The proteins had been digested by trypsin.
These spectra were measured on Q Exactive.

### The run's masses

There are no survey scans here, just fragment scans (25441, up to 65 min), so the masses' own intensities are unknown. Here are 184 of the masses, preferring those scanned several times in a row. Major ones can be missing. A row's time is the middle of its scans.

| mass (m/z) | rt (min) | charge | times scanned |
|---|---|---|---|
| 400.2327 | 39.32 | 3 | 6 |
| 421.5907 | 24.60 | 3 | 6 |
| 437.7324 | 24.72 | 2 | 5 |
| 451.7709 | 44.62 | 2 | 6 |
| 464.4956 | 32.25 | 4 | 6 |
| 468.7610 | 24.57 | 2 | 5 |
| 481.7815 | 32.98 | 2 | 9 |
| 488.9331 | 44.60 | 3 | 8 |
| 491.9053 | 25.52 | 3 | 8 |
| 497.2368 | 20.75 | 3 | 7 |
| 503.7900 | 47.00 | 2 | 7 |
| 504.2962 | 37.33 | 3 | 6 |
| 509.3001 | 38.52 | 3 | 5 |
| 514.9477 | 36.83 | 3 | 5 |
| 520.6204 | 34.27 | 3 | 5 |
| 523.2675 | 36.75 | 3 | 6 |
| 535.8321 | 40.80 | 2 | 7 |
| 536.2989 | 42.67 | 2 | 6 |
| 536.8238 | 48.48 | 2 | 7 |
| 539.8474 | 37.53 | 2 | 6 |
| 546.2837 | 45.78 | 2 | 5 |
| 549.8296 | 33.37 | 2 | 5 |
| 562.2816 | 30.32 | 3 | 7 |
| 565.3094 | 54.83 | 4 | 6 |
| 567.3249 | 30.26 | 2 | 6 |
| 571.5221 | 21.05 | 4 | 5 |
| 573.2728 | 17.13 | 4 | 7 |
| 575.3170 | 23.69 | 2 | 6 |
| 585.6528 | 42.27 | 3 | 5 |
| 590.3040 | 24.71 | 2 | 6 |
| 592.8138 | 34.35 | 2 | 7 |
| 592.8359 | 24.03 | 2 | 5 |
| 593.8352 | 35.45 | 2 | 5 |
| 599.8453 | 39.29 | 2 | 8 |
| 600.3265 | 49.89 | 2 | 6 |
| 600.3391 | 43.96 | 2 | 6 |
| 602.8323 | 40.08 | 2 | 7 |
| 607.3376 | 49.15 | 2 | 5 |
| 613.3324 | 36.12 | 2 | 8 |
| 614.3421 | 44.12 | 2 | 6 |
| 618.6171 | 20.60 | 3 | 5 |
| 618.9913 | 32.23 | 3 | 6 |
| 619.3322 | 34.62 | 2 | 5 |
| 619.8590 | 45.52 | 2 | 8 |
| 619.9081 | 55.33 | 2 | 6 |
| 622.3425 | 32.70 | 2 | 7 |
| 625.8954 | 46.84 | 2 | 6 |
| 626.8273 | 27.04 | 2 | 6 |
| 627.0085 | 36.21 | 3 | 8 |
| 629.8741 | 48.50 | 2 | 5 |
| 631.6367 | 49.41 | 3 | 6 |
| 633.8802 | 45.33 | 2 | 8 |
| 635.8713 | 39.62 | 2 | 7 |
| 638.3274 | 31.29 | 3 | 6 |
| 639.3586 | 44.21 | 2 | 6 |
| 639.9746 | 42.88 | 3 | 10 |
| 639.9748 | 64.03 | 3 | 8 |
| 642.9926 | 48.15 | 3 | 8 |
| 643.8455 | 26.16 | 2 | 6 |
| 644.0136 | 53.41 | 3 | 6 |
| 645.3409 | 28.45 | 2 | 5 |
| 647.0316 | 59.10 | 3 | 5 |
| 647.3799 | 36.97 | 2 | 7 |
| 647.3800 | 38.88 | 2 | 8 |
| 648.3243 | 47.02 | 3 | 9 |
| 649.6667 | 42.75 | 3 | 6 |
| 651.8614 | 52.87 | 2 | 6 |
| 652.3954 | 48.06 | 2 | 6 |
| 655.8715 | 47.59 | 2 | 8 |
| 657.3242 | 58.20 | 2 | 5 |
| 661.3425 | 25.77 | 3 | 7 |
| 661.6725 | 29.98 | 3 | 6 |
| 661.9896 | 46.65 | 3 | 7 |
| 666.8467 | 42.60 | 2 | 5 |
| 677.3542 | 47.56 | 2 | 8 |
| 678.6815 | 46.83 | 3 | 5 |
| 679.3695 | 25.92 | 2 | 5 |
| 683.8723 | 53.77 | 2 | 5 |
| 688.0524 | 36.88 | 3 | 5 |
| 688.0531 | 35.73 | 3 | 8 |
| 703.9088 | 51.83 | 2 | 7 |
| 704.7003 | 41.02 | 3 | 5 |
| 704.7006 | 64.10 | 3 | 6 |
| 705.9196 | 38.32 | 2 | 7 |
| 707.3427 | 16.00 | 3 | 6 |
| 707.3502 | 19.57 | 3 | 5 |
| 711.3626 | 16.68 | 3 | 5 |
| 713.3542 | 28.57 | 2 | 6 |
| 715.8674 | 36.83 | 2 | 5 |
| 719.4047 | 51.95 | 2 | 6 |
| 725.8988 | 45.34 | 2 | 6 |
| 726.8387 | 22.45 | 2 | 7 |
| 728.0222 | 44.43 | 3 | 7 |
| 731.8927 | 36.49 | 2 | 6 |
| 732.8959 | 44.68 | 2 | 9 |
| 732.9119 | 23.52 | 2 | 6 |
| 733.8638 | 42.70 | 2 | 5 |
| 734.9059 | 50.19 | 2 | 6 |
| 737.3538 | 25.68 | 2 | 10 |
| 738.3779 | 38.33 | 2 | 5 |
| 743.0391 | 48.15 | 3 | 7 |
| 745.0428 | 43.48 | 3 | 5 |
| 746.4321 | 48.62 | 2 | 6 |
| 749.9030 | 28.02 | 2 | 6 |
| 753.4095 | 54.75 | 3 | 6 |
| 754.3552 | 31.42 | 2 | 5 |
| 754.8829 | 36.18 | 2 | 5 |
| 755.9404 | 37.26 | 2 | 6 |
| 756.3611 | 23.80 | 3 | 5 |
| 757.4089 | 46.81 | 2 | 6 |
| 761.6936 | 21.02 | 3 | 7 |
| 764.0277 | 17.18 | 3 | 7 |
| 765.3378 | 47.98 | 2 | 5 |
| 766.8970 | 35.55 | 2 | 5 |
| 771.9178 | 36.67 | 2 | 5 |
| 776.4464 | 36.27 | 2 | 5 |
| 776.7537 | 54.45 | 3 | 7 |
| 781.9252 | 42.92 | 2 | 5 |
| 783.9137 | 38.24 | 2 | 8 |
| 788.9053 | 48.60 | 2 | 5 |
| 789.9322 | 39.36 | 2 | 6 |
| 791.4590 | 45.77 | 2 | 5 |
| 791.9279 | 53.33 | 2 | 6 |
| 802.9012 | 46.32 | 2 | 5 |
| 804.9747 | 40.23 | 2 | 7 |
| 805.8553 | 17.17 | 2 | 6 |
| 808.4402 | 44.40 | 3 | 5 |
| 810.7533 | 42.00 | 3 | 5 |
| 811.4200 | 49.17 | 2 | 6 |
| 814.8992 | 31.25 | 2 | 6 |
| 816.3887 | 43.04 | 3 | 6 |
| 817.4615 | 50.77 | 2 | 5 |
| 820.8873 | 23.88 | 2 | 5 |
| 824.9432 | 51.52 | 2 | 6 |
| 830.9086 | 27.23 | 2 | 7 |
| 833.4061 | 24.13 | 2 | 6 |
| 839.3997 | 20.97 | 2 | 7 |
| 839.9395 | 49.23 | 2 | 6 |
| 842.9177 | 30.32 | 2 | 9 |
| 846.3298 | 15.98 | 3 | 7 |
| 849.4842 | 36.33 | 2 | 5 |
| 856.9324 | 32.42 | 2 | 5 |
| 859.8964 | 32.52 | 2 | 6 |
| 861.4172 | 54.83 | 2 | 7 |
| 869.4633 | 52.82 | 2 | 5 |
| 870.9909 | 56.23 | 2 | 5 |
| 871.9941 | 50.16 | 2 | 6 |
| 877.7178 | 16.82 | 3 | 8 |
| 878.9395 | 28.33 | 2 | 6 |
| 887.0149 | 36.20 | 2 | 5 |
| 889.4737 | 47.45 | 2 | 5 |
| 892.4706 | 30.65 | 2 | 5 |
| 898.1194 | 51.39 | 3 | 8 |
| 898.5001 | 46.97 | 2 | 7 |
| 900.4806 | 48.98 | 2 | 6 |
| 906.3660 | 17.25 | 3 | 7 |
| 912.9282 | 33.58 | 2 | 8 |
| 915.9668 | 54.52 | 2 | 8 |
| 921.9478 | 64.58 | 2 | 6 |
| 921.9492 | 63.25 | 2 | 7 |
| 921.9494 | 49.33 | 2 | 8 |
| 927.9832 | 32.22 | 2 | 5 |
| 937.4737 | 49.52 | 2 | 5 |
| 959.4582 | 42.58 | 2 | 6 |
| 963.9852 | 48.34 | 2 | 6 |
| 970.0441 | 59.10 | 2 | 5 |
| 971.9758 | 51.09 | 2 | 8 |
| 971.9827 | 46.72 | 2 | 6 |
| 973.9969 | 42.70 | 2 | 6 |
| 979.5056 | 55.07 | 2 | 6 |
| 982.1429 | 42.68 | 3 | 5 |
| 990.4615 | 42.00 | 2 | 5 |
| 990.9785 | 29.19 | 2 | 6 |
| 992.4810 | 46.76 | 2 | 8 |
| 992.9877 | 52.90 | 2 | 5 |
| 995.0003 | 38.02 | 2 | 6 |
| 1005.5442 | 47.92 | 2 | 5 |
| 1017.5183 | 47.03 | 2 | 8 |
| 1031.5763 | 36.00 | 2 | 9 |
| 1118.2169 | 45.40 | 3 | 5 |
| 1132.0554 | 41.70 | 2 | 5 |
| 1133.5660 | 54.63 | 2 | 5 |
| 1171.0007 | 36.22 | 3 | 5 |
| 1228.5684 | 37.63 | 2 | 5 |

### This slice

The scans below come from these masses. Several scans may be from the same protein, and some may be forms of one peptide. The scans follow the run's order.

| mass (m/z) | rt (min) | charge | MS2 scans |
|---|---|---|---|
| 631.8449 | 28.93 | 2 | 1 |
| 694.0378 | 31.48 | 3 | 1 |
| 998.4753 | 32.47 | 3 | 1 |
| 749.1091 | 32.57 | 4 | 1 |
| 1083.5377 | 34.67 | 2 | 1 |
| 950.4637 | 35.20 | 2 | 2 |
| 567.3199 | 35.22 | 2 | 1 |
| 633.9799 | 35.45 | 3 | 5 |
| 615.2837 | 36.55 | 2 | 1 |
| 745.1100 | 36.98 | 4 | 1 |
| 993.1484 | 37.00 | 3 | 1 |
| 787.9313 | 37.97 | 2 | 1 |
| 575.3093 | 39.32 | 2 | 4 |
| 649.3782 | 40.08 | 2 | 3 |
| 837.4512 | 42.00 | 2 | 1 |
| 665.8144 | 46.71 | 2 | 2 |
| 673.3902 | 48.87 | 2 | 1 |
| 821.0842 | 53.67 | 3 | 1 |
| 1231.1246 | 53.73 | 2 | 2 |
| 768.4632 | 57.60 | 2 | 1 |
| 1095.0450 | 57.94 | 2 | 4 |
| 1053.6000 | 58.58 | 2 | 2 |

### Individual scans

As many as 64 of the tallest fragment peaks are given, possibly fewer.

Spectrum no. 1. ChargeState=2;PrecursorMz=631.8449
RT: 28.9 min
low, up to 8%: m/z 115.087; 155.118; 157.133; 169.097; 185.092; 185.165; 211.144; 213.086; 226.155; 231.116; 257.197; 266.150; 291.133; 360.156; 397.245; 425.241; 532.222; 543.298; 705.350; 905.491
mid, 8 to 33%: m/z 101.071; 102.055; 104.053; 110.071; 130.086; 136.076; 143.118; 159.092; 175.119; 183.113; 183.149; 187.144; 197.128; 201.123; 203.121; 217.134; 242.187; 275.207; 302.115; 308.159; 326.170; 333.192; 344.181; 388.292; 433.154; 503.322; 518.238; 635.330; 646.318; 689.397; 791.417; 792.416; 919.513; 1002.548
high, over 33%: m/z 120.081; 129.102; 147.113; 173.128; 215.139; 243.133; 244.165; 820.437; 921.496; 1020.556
Possible identities:
1) LETVMWDIKK: firm, 99%
Matched peaks: imm E (102.06) | imm M (104.05) | y1-H2O (129.10) | y1-NH3 (130.09) | y1 (147.11) | imm W (159.09) | TV-CO internal (173.13) | TV-H2O internal (183.11) | TV internal (201.12) | VM-CO internal (203.12) | a2 (215.14) | VM internal (231.12) | IK internal (242.19) | b2 (243.13) | y2-H2O (257.20) | y2 (275.21) | WD internal (302.12) | b3-H2O (326.17) | b3 (344.18) | y3 (388.29) | b4-H2O (425.24) | MWD internal (433.15) | y4 (503.32) | VMWD internal (532.22) | y5 (689.40) | y6 (820.44) | y7 (919.51) | y8-H2O (1002.55) | y8 (1020.56)

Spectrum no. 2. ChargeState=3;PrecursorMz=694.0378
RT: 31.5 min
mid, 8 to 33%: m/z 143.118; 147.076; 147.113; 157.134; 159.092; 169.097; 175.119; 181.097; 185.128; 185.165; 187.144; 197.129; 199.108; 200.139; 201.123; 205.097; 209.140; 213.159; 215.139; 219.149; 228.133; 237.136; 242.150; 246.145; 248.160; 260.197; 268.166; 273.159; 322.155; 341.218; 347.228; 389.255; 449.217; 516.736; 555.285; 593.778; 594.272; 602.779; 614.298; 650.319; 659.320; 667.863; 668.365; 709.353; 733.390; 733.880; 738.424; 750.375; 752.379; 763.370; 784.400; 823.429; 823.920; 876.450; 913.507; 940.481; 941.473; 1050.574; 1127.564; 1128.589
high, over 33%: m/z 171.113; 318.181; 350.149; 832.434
Possible identities:
1) IGFVPTMGNLHSGHATLVTK: firm, 99%
Matched peaks: a2 (143.12) | y1 (147.11) | b2 (171.11) | y2 (248.16) | b3 (318.18) | y3 (347.23) | PTMGNL internal (614.30) | y13++ (667.86) | y13++ isotope (668.37) | y14++ (733.39) | y16-H2O++ (823.43) | y16-NH3++ (823.92) | y16++ (832.43) | y9 (913.51) | y10 (1050.57)

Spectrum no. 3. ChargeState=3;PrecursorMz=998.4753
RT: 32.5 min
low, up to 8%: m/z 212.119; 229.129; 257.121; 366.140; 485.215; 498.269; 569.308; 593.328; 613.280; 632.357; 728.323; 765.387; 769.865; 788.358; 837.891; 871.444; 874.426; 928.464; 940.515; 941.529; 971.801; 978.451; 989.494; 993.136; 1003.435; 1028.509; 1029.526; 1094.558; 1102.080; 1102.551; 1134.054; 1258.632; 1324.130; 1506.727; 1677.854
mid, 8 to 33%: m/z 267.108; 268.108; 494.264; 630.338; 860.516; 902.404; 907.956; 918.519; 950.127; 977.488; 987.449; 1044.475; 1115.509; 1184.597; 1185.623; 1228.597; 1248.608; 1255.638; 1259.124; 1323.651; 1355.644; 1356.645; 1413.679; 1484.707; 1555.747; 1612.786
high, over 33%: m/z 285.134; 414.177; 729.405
Possible identities:
1) FHEAQDGFAIHGINHAGVTM(ox)DVPAMVGR: good, 90%
Matched peaks: b2 (285.13) | b3 (414.18) | b4 (485.22) | y6 (630.34) | y7 (729.41) | b15++ (837.89) | b9 (1003.44) | y12 (1248.61) | y13-CH4SO (1255.64)

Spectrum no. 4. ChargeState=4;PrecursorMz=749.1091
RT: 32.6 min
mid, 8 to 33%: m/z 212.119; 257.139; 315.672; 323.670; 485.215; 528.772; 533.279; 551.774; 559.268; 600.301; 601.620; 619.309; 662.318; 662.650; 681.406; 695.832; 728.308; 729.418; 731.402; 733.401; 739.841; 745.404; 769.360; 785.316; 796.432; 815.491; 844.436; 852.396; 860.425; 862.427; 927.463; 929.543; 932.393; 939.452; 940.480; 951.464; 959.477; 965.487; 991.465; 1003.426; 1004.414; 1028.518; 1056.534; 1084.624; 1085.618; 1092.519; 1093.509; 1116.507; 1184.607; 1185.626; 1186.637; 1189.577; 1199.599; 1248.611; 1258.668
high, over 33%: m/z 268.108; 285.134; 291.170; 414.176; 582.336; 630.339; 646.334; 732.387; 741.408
Same neutral mass as scan 3, in a different charge state and at about the same time. A modification may sit on another residue here, which would move the fragments between the two sites. The peaks in common include scan 3's b2, b3, b4, b9 and y12.
Possible identities:
1) FHEAQDGFAIHGINHAGVTMDVPAM(ox)VGR: tentative, 60%
2) FHEAQDGFAIHGINHAGVTM(ox)DVPAMVGR: speculative, 35%
The fragments leave the site open.
Matched peaks for the leading candidate: a2 (257.14) | b2 (285.13) | y6++ (323.67) | b3 (414.18) | b4 (485.22) | y6-CH4SO (582.34) | b17+++ (601.62) | y6 (646.33) | y7-CH4SO (681.41) | b6 (728.31) | y7 (745.40) | b14++ (769.36) | b7 (785.32) | y8-CH4SO (796.43) | y8 (860.43) | y17-NH3++ (862.43) | b8 (932.39) | y18++ (939.45) | b18++ (951.46) | y9 (991.47) | b9 (1003.43) | y10-CH4SO (1028.52) | y10 (1092.52) | b10 (1116.51) | y12-CH4SO (1184.61) | y12 (1248.61)

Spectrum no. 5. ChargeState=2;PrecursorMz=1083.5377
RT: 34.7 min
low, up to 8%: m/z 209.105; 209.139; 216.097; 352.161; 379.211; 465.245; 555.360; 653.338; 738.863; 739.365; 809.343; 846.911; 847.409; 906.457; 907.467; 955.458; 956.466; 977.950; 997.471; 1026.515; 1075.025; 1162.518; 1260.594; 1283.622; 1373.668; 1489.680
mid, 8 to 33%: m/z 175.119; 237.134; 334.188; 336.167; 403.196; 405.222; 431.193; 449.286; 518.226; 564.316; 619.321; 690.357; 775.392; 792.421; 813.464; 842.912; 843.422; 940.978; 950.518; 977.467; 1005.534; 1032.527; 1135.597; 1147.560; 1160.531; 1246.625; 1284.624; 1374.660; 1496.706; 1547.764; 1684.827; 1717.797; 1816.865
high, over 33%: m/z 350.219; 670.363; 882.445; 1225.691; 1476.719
Possible identities:
1) VLHVDLDNVYDPDPAQQAR picked at isotope +1: firm, 99%
Matched peaks: y1 (175.12) | b3 (350.22) | HVD internal (352.16) | b4 (449.29) | LHVD internal (465.25) | b5 (564.32) | y6-NH3 (653.34) | y6 (670.36) | b7 (792.42) | y8 (882.45) | b8 (906.46) | b8 isotope (907.47) | y9 (997.47) | b9 (1005.53) | y10 (1160.53) | b11 (1283.62) | b11 isotope (1284.62)

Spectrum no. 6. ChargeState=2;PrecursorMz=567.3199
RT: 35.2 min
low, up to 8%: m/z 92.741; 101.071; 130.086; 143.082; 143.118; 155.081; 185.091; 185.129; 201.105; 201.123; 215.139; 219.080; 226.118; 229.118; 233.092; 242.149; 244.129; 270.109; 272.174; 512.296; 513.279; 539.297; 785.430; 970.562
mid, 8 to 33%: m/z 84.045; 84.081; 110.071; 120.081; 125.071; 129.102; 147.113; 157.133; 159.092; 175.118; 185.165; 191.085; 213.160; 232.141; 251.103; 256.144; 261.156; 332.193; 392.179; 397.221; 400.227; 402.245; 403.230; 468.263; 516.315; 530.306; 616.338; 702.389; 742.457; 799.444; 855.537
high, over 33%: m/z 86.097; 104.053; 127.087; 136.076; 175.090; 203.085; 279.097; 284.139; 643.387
Possible identities:
1) YDLVLQAVGR: firm, 99%
Matched peaks: imm Q-NH3 (84.05) | imm L/I (86.10) | imm Q (101.07) | imm Y (136.08) | y1 (175.12) | y2 (232.14) | a2 (251.10) | b2 (279.10) | b3 (392.18) | y4 (402.25) | y5-NH3 (513.28) | y5 (530.31) | y6 (643.39) | y7 (742.46) | y8 (855.54) | y9 (970.56)
Further peaks fit a co-eluting peptide: AMMPWIAANK/2 at m/z 566.79, with y1 (147.11) | b2 (203.09) | y2 (261.16) | y3 (332.19) | y4 (403.23) | y5 (516.32) | y6 (702.39) | y7 (799.44)

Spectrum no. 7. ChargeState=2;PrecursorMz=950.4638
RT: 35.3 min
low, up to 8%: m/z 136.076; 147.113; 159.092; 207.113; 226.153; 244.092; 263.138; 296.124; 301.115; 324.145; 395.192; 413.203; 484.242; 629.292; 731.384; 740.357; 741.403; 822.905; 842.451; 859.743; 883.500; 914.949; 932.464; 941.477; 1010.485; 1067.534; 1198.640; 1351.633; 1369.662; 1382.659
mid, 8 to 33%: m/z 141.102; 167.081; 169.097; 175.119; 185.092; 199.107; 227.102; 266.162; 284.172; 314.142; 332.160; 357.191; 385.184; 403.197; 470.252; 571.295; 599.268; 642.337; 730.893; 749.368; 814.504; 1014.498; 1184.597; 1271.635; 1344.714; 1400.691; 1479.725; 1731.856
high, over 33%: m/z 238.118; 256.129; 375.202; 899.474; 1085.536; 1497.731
Possible identities:
1) APSFPESVADGTVATWHK: firm, 99%
Matched peaks: a2 (141.10) | y1 (147.11) | imm W (159.09) | PS-H2O internal (167.08) | b2 (169.10) | PS internal (185.09) | PE-CO internal (199.11) | PE internal (227.10) | b3-H2O (238.12) | ADG internal (244.09) | b3 (256.13) | y2-H2O (266.16) | y2 (284.17) | WH internal (324.15) | PSF internal (332.16) | a4 (375.20) | b4-H2O (385.18) | b4 (403.20) | PESV internal (413.20) | y3 (470.25) | PESVA internal (484.24) | y4 (571.30) | PESVAD internal (599.27) | b6 (629.29) | y5 (642.34) | y14-H2O++ (740.36) | y6 (741.40) | y14++ (749.37) | y15++ (822.91) | y7 (842.45) | y8 (899.47) | y17++ (914.95) | y9 (1014.50) | y10-H2O (1067.53) | y10 (1085.54) | y11 (1184.60) | y12 (1271.64) | y13-H2O (1382.66) | y13 (1400.69) | y14-H2O (1479.73) | y14 (1497.73)

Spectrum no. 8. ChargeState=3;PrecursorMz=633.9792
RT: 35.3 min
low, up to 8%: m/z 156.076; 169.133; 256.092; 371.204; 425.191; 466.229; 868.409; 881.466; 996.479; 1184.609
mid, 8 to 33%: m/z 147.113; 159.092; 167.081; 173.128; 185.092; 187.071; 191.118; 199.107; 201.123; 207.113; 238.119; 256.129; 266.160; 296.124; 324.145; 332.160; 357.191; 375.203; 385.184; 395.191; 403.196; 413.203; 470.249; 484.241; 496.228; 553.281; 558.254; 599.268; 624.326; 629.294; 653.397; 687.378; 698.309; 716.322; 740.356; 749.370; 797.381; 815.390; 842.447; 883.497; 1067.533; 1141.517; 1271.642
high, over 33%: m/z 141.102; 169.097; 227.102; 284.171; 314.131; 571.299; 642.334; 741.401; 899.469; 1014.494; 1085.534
Same neutral mass as scan 7, at another charge and at about the same time. Shared peaks include that scan's y6, y7, y8, y9, y10, y11, y12 and y14++.
Possible identities:
1) APSFPESVADGTVATWHK: good, 95%
Matched peaks: a2 (141.10) | y1 (147.11) | imm W (159.09) | PS-H2O internal (167.08) | b2 (169.10) | TV-CO internal (173.13) | PS internal (185.09) | AD internal (187.07) | PE-CO internal (199.11) | TV internal (201.12) | PE internal (227.10) | b3-H2O (238.12) | b3 (256.13) | y2-H2O (266.16) | y2 (284.17) | PES-H2O internal (296.12) | PES internal (314.13) | WH internal (324.15) | PSF internal (332.16) | y6++ (371.20) | a4 (375.20) | b4-H2O (385.18) | b4 (403.20) | PESV internal (413.20) | TWH internal (425.19) | y3 (470.25) | PESVA internal (484.24) | ATWH internal (496.23) | y4-H2O (553.28) | PSFPE internal (558.25) | y4 (571.30) | PESVAD internal (599.27) | y5-H2O (624.33) | b6 (629.29) | y5 (642.33) | b7-H2O (698.31) | b7 (716.32) | y14-H2O++ (740.36) | y6 (741.40) | y14++ (749.37) | b8-H2O (797.38) | b8 (815.39) | y7 (842.45) | b9-H2O (868.41) | y8-H2O (881.47) | y8 (899.47) | y9-H2O (996.48) | y9 (1014.49) | y10-H2O (1067.53) | y10 (1085.53) | b12-H2O (1141.52) | y11 (1184.61) | y12 (1271.64)

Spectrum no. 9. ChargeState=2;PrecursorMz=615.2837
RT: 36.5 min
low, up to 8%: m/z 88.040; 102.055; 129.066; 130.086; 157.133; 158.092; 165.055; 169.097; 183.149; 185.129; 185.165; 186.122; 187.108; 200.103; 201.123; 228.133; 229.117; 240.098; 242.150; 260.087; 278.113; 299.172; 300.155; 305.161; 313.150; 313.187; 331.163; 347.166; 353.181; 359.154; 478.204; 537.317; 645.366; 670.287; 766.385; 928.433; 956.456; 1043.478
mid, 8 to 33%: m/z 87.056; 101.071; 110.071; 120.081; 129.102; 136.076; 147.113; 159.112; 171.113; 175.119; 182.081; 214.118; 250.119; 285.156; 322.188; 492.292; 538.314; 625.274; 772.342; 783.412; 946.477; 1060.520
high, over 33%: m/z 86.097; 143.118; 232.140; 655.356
Possible identities:
1) VSDGVFFMN(deam)GR: firm, 99%
Matched peaks: imm D (88.04) | imm F (120.08) | y1-NH3 (158.09) | a2 (159.11) | b2-H2O (169.10) | y1 (175.12) | b2 (187.11) | y2 (232.14) | SDG internal (260.09) | a4 (331.16) | y3 (347.17) | b4 (359.15) | y4 (478.20) | y5 (625.27) | y6 (772.34) | y8 (928.43)

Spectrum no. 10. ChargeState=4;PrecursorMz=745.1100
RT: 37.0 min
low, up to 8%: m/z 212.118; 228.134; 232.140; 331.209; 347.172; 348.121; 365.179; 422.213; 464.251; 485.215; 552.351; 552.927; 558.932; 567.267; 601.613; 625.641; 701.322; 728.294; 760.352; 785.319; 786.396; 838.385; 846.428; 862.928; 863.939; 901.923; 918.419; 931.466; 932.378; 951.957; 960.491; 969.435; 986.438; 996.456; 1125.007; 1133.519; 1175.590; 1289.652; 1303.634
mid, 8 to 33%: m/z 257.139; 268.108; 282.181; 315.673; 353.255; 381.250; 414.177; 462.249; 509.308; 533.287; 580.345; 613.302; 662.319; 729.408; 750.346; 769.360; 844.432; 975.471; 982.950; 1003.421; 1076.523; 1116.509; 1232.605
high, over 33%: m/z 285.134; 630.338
Against scan 3, the neutral mass is about 15.99 Da lighter. Recurring here: scan 3's b2, b3, b4, b9, y6 and y7. Moved by the same mass: scan 3's y12 to 1232.61.
Possible identities:
1) FHEAQDGFAIHGINHAGVTMDVPAMVGR: firm, 99%
Matched peaks: IN internal (228.13) | y2 (232.14) | a2 (257.14) | b2 (285.13) | y6++ (315.67) | y3 (331.21) | TMD internal (348.12) | b3 (414.18) | HGIN internal (422.21) | y4 (462.25) | b4 (485.22) | y5 (533.29) | b15+++ (558.93) | b17+++ (601.61) | y6-NH3 (613.30) | y6 (630.34) | b6 (728.29) | y7 (729.41) | b21+++ (750.35) | b14-H2O++ (760.35) | b14++ (769.36) | b7 (785.32) | y8 (844.43) | y17++ (862.93) | b17++ (901.92) | y18++ (931.47) | b8 (932.38) | y9 (975.47) | b9 (1003.42) | y10 (1076.52) | b10 (1116.51) | b21++ (1125.01) | y11 (1175.59) | y12 (1232.61) | y13 (1303.63)

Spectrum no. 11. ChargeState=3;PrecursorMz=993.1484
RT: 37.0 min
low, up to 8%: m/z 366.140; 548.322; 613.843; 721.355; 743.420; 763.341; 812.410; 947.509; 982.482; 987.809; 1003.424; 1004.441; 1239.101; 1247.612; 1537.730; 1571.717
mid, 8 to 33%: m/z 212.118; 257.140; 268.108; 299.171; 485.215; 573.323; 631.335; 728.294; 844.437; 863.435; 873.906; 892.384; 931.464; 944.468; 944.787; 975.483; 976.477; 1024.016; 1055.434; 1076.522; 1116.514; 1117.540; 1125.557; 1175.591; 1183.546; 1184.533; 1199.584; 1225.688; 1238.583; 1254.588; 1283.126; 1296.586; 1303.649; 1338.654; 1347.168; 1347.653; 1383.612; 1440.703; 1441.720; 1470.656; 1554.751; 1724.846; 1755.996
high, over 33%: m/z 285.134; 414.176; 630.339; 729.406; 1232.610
Same neutral mass as scan 10, in a different charge state and at about the same time. Recurring here: that scan's y7, y8, y9, y10, y11, y12, y13 and y18++.
Possible identities:
1) FHEAQDGFAIHGINHAGVTMDVPAMVGR: firm, 99%
Matched peaks: a2 (257.14) | b2 (285.13) | b3 (414.18) | b4 (485.22) | y6 (630.34) | b6 (728.29) | y7 (729.41) | y8 (844.44) | y18++ (931.46) | y9 (975.48) | b9 (1003.42) | y10 (1076.52) | b10 (1116.51) | y22++ (1125.56) | y11 (1175.59) | y12 (1232.61) | y24-NH3++ (1238.58) | y13 (1303.65) | y26-NH3++ (1338.65) | y26++ (1347.17) | y14 (1440.70) | b14 (1537.73) | y15 (1554.75) | y17 (1724.85)

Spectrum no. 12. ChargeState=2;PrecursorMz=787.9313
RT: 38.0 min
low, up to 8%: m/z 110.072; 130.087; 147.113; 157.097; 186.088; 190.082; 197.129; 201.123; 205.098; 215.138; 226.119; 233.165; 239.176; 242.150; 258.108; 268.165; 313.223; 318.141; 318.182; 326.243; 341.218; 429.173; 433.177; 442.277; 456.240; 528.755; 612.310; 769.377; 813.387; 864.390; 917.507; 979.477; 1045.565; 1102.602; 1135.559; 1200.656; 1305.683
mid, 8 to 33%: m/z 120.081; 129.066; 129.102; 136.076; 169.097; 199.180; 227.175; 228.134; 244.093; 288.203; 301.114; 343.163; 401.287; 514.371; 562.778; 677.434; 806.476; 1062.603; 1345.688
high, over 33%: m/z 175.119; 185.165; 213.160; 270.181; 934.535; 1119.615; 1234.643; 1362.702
Possible identities:
1) LVGADGQQEYLLLR: firm, 99%
Matched peaks: GA internal (129.07) | VG-CO internal (129.10) | imm Y (136.08) | VG internal (157.10) | y1 (175.12) | a2 (185.17) | GQ internal (186.09) | LL-CO internal (199.18) | b2 (213.16) | LL internal (227.18) | VGA internal (228.13) | GAD internal (244.09) | QE internal (258.11) | b3 (270.18) | y2 (288.20) | DGQ internal (301.11) | a4 (313.22) | b4 (341.22) | VGAD internal (343.16) | y3 (401.29) | DGQQ internal (429.17) | y4 (514.37) | y5 (677.43) | b8 (769.38) | y6 (806.48) | y7-NH3 (917.51) | y7 (934.54) | y8-NH3 (1045.57) | y8 (1062.60) | y9 (1119.62) | y10 (1234.64) | y11 (1305.68) | y12 (1362.70)

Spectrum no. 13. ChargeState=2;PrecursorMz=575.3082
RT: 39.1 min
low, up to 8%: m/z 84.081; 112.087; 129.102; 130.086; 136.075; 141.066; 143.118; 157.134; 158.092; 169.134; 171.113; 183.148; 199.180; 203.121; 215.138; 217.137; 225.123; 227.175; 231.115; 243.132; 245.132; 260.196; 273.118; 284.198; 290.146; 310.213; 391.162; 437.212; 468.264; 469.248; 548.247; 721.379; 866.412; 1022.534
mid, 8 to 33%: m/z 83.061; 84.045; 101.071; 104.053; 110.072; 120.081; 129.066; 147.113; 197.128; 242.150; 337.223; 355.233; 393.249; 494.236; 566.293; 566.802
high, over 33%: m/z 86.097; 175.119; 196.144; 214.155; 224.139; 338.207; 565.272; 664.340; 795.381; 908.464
Possible identities:
1) QLLMVAGFDR: firm, 99%
Matched peaks: imm Q-NH3 (84.05) | imm L/I (86.10) | a1 (101.07) | imm M (104.05) | imm R-NH3 (112.09) | imm F (120.08) | AG internal (129.07) | VA-CO internal (143.12) | y1-NH3 (158.09) | VA internal (171.11) | y1 (175.12) | LL-CO internal (199.18) | MV-CO internal (203.12) | a2 (214.16) | LM-CO internal (217.14) | b2-H2O (224.14) | b2-NH3 (225.12) | LL internal (227.18) | MV internal (231.12) | b2 (242.15) | LM internal (245.13) | y2-NH3 (273.12) | y2 (290.15) | b3-H2O (337.22) | b3-NH3 (338.21) | b3 (355.23) | AGFD internal (391.16) | y3 (437.21) | b4-H2O (468.26) | b4-NH3 (469.25) | y4 (494.24) | y5-NH3 (548.25) | y5 (565.27) | y6 (664.34) | y7 (795.38) | y8 (908.46)

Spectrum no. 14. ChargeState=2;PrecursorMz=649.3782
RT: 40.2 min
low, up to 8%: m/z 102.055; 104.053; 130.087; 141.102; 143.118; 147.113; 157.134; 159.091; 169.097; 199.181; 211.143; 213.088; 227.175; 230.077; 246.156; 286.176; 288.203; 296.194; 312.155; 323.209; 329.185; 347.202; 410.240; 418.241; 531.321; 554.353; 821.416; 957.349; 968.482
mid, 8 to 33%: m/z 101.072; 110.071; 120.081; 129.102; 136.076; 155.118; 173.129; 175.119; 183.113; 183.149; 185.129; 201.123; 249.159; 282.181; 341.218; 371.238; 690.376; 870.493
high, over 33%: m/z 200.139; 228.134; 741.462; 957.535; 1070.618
Possible identities:
1) NLLSEPLLATAR: firm, 99%
Matched peaks: imm E (102.06) | LA-CO internal (157.13) | LS-CO internal (173.13) | y1 (175.12) | LS-H2O internal (183.11) | PL-CO internal (183.15) | LA internal (185.13) | LL-CO internal (199.18) | a2 (200.14) | LS internal (201.12) | PL internal (211.14) | LL internal (227.18) | b2 (228.13) | y2 (246.16) | LAT internal (286.18) | b3-H2O (323.21) | b3 (341.22) | y3 (347.20) | y7++ (371.24) | b4-H2O (410.24) | y4 (418.24) | y5 (531.32) | y7 (741.46) | y9 (957.54) | y10 (1070.62)

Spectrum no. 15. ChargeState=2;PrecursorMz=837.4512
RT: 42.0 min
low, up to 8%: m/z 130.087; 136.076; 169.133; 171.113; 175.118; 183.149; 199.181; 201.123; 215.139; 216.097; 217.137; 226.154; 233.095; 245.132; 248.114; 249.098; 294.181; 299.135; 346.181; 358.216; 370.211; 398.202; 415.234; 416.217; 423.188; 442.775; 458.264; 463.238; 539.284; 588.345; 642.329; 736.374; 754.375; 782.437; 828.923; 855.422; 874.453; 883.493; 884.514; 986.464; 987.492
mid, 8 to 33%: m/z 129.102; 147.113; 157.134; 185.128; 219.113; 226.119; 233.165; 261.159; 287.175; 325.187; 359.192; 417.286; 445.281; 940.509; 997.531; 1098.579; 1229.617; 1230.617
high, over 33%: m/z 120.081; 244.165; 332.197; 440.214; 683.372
Possible identities:
1) IAFLMTGGTVPQVDPK: firm, 99%
Matched peaks: imm F (120.08) | y1-H2O (129.10) | y1-NH3 (130.09) | y1 (147.11) | a2 (157.13) | b2 (185.13) | TV internal (201.12) | TGG internal (216.10) | LM-CO internal (217.14) | AF internal (219.11) | PQ internal (226.12) | y2-H2O (226.15) | MT internal (233.10) | FL-CO internal (233.17) | y2 (244.17) | LM internal (245.13) | FL internal (261.16) | VPQ internal (325.19) | b3 (332.20) | LMT internal (346.18) | y3 (359.19) | a4 (417.29) | PQVD internal (440.21) | b4 (445.28) | y4 (458.26) | AFLM internal (463.24) | y6 (683.37) | y7 (782.44) | b9-H2O (874.45) | y8 (883.49) | y9 (940.51) | y10 (997.53) | y11 (1098.58) | y12 (1229.62) | y12 isotope (1230.62)

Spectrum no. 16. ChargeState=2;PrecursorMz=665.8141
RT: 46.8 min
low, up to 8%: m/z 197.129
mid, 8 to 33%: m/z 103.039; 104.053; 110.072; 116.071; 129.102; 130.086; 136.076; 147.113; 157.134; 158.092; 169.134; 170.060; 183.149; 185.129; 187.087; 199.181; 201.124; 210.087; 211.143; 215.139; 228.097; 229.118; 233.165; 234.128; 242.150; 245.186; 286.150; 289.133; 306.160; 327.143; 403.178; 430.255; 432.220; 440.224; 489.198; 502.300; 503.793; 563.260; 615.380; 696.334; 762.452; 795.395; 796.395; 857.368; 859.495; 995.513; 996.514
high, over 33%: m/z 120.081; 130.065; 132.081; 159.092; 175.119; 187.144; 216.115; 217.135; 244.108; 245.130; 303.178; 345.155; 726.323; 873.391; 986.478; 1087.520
Possible identities:
1) GWTLFYMEQR: firm, 99%
Matched peaks: imm M (104.05) | imm F (120.08) | imm Y (136.08) | y1-NH3 (158.09) | imm W (159.09) | y1 (175.12) | TL-CO internal (187.14) | TL-H2O internal (197.13) | TL internal (215.14) | a2 (216.12) | b2 (244.11) | y2-NH3 (286.15) | y2 (303.18) | b3-H2O (327.14) | b3 (345.16) | y3 (432.22) | y4 (563.26) | y5 (726.32) | y6 (873.39) | y7 (986.48) | y8 (1087.52)

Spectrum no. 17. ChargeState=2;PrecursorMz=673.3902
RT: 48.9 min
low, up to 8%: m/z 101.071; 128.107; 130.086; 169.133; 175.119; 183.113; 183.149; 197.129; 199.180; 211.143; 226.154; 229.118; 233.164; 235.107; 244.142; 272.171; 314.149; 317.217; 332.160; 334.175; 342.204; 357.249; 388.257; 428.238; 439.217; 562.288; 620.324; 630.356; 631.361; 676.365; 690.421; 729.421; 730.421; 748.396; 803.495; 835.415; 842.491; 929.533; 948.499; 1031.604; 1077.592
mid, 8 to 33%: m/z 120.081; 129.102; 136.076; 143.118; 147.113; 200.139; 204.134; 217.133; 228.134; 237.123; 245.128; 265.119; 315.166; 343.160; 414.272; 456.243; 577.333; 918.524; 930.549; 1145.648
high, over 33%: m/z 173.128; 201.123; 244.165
Possible identities:
1) SINIDLIYGLPK: firm, 99%
Matched peaks: y1-H2O (129.10) | y1-NH3 (130.09) | imm Y (136.08) | y1 (147.11) | a2 (173.13) | b2-H2O (183.11) | LP-CO internal (183.15) | IN-CO internal (200.14) | b2 (201.12) | LP internal (211.14) | y2-H2O (226.15) | IN internal (228.13) | ID internal (229.12) | y2 (244.17) | b3 (315.17) | IYG internal (334.18) | IDL internal (342.20) | NID internal (343.16) | y3 (357.25) | y4 (414.27) | INID internal (456.24) | y5 (577.33) | y6 (690.42) | y7 (803.50) | y8 (918.52) | y9 (1031.60) | y10 (1145.65)
Further peaks fit a co-eluting peptide: GLPFSIVNQALGK/2 at m/z 672.39, with y2 (204.13) | y3 (317.22) | y4 (388.26) | y6 (630.36) | y7 (729.42)

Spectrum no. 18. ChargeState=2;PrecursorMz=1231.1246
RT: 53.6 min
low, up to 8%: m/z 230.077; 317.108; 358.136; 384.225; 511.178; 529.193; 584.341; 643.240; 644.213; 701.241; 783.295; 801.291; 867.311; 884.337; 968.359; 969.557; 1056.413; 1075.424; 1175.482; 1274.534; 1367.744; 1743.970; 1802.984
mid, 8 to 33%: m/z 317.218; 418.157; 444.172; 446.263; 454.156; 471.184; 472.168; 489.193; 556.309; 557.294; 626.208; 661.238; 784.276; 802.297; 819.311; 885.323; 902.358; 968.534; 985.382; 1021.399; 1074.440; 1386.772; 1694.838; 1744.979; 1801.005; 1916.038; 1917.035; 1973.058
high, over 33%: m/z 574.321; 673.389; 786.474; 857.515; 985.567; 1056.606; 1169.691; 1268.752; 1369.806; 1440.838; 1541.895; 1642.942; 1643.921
Possible identities:
1) TSDNAGDGTTTATVLAQAIVQEGLK: firm, 99%
Matched peaks: DN internal (230.08) | SDN internal (317.11) | y3 (317.22) | DNAG internal (358.14) | LAQA internal (384.23) | b4 (418.16) | y4 (446.26) | b5-H2O (471.18) | b5-NH3 (472.17) | b5 (489.19) | b6-NH3 (529.19) | y5-H2O (556.31) | y5-NH3 (557.29) | y5 (574.32) | b7-H2O (643.24) | b7-NH3 (644.21) | b7 (661.24) | y6 (673.39) | b8-NH3 (701.24) | y7 (786.47) | b9 (819.31) | y8 (857.52) | b10-H2O (902.36) | y9-NH3 (968.53) | y9 (985.57) | b11 (1021.40) | y10 (1056.61) | b12-H2O (1074.44) | b12-NH3 (1075.42) | y11 (1169.69) | b13-H2O (1175.48) | y12 (1268.75) | y13 (1369.81) | y14 (1440.84) | y15 (1541.90) | y16 (1642.94) | y17 (1743.97) | y18 (1801.01) | y19 (1916.04) | y19 isotope (1917.04) | y20 (1973.06)

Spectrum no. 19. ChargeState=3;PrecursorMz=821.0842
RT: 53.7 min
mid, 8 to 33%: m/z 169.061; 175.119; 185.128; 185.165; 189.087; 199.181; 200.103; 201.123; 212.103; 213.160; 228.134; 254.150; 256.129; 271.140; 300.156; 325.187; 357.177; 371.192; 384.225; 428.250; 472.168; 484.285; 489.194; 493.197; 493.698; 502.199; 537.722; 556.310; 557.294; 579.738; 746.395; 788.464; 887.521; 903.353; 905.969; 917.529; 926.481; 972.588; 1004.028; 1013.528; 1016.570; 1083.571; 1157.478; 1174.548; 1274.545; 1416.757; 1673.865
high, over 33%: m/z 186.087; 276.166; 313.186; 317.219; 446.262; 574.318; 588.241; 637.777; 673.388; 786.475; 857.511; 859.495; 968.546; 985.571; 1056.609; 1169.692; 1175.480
The same neutral mass as scan 18, in a different charge state and at about the same time. Recurring here: that scan's y4, y5, y6, y7, y8, y9, y10 and y11.
Possible identities:
1) TSDNAGDGTTTATVLAQAIVQEGLK: good, 90%
Matched peaks: LA internal (185.13) | VL-CO internal (185.17) | NA internal (186.09) | b2 (189.09) | AQ internal (200.10) | TV internal (201.12) | VL internal (213.16) | VQ internal (228.13) | AQA internal (271.14) | EGL internal (300.16) | LAQ internal (313.19) | y3 (317.22) | VQE internal (357.18) | LAQA internal (384.23) | y4-H2O (428.25) | y4 (446.26) | b5-NH3 (472.17) | y9-H2O++ (484.29) | b5 (489.19) | y5-H2O (556.31) | y5-NH3 (557.29) | y5 (574.32) | y6 (673.39) | y7 (786.48) | y8 (857.51) | y9-NH3 (968.55) | y9 (985.57) | y10 (1056.61) | y11 (1169.69) | b13-H2O (1175.48) | b14-H2O (1274.55)

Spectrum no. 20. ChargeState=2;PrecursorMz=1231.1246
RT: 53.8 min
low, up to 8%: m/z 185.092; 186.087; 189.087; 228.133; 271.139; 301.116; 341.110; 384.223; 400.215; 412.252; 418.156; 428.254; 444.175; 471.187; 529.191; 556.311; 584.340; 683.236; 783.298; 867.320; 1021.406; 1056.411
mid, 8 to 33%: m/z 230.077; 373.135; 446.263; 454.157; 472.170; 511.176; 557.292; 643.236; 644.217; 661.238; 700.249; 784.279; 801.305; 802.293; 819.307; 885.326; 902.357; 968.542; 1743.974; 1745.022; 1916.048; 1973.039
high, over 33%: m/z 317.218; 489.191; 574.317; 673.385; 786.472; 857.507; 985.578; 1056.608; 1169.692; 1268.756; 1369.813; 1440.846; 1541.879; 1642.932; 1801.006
The same precursor as scan 18 and at about the same time. Shared peaks include scan 18's y13, y14, y15, y16, y17, y18, y19 and y20.
Possible identities:
1) TSDNAGDGTTTATVLAQAIVQEGLK: firm, 99%
Matched peaks: NA internal (186.09) | b2 (189.09) | VQ internal (228.13) | DN internal (230.08) | AQA internal (271.14) | DNA internal (301.12) | y3 (317.22) | LAQA internal (384.22) | VLAQ internal (412.25) | b4 (418.16) | y4-H2O (428.25) | y4 (446.26) | b5-H2O (471.19) | b5-NH3 (472.17) | b5 (489.19) | b6-NH3 (529.19) | y5-H2O (556.31) | y5-NH3 (557.29) | y5 (574.32) | b7-H2O (643.24) | b7-NH3 (644.22) | b7 (661.24) | y6 (673.39) | b8-H2O (700.25) | y7 (786.47) | b9-H2O (801.31) | b9-NH3 (802.29) | b9 (819.31) | y8 (857.51) | b10-H2O (902.36) | y9-NH3 (968.54) | y9 (985.58) | b11 (1021.41) | y10 (1056.61) | y11 (1169.69) | y12 (1268.76) | y13 (1369.81) | y14 (1440.85) | y15 (1541.88) | y16 (1642.93) | y17 (1743.97) | y18 (1801.01) | y19 (1916.05) | y20 (1973.04)

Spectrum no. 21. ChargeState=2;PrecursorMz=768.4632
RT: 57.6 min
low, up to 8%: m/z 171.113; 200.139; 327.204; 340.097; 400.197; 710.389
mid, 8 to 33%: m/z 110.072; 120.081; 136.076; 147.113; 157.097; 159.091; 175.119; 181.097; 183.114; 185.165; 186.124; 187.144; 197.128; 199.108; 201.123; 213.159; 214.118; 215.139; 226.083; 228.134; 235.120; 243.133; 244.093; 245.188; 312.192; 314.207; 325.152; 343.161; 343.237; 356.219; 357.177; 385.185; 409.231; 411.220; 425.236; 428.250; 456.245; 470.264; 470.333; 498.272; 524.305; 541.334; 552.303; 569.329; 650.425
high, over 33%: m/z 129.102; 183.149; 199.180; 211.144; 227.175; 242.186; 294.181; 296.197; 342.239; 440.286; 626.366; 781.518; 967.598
Possible identities:
1) LLENVWPTLKPLL: firm, 99%
Matched peaks: imm W (159.09) | a2 (199.18) | b2 (227.18) | y2 (245.19) | PTL-H2O internal (294.18) | PTL internal (312.19) | ENV-H2O internal (325.15) | y3 (342.24) | ENV internal (343.16) | TLK internal (343.24) | b3 (356.22) | LEN internal (357.18) | WPT internal (385.19) | NVW internal (400.20) | PTLK internal (440.29) | LENV internal (456.25) | b4 (470.26) | y4 (470.33) | WPTL internal (498.27) | a5 (541.33) | b5-NH3 (552.30) | b5 (569.33) | PTLKPL internal (650.43) | y7 (781.52) | y8 (967.60)

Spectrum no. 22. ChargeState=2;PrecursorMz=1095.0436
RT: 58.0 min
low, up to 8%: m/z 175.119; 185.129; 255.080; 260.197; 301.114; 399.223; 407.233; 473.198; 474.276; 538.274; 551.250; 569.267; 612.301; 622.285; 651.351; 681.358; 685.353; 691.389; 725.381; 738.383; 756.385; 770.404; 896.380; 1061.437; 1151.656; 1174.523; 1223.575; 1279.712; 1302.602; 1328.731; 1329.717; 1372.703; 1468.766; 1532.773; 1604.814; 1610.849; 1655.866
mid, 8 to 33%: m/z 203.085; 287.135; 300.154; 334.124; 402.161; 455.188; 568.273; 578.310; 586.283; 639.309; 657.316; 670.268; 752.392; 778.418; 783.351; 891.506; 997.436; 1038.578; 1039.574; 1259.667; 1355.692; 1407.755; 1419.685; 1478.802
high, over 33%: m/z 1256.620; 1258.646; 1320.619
Possible identities:
1) YSNNTMAQQLFLSLGAQFR: good, 90%
Matched peaks: y1 (175.12) | y5 (578.31) | y6 (691.39) | y7 (778.42) | y8 (891.51) | y9 (1038.58) | y9 isotope (1039.57) | y10 (1151.66) | y11 (1279.71) | y12 (1407.76) | y13 (1478.80)

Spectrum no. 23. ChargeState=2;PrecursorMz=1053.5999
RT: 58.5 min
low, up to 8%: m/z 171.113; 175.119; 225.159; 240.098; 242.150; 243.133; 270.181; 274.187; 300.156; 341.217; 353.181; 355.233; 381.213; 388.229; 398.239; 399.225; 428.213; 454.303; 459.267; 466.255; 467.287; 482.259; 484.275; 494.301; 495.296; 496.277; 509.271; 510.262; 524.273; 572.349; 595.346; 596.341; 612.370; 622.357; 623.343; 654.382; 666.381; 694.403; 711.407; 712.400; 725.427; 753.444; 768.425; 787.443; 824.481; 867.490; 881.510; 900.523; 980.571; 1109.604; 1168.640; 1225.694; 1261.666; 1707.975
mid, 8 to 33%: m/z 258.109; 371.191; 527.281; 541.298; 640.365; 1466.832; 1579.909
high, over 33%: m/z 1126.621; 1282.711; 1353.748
Possible identities:
1) VGIEQLIAGVPELSQIANVR: firm, 99%
Matched peaks: GI internal (171.11) | y1 (175.12) | EQ-H2O internal (240.10) | QL internal (242.15) | IE internal (243.13) | EQ internal (258.11) | b3 (270.18) | y2 (274.19) | GIE internal (300.16) | IAGV internal (341.22) | IEQ-H2O internal (353.18) | QLI internal (355.23) | IEQ internal (371.19) | b4-H2O (381.21) | y3 (388.23) | IANV internal (398.24) | b4 (399.23) | GIEQ internal (428.21) | y4 (459.27) | IEQL internal (484.28) | b5-H2O (509.27) | b5-NH3 (510.26) | b5 (527.28) | y5 (572.35) | a6 (612.37) | b6-H2O (622.36) | b6-NH3 (623.34) | b6 (640.37) | b7 (753.44) | y7 (787.44) | b8 (824.48) | b9 (881.51) | y8 (900.52) | b10 (980.57) | y10-NH3 (1109.60) | y10 (1126.62) | y11 (1225.69) | y12 (1282.71) | y13 (1353.75) | y14 (1466.83) | y15 (1579.91) | y16 (1707.98)

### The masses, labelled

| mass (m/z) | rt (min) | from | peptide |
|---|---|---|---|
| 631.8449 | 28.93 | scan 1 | LETVMWDIKK |
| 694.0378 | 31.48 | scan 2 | IGFVPTMGNLHSGHATLVTK |
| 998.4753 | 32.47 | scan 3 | FHEAQDGFAIHGINHAGVTM(ox)DVPAMVGR |
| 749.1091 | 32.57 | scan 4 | FHEAQDGFAIHGINHAGVTMDVPAM(ox)VGR (site uncertain) |
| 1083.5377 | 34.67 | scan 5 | VLHVDLDNVYDPDPAQQAR picked at isotope +1 |
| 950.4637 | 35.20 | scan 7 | APSFPESVADGTVATWHK |
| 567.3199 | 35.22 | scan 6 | YDLVLQAVGR |
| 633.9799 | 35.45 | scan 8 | APSFPESVADGTVATWHK |
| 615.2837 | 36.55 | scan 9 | VSDGVFFMN(deam)GR |
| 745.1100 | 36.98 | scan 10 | FHEAQDGFAIHGINHAGVTMDVPAMVGR |
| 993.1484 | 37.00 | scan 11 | FHEAQDGFAIHGINHAGVTMDVPAMVGR |
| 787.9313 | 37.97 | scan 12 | LVGADGQQEYLLLR |
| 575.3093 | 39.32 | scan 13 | QLLMVAGFDR |
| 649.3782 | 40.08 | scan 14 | NLLSEPLLATAR |
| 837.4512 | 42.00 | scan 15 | IAFLMTGGTVPQVDPK |
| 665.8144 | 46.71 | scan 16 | GWTLFYMEQR |
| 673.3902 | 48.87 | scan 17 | SINIDLIYGLPK |
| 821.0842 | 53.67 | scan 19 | TSDNAGDGTTTATVLAQAIVQEGLK |
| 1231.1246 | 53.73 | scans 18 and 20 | TSDNAGDGTTTATVLAQAIVQEGLK |
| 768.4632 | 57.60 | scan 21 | LLENVWPTLKPLL |
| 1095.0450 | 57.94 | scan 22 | YSNNTMAQQLFLSLGAQFR |
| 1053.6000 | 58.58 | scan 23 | VGIEQLIAGVPELSQIANVR |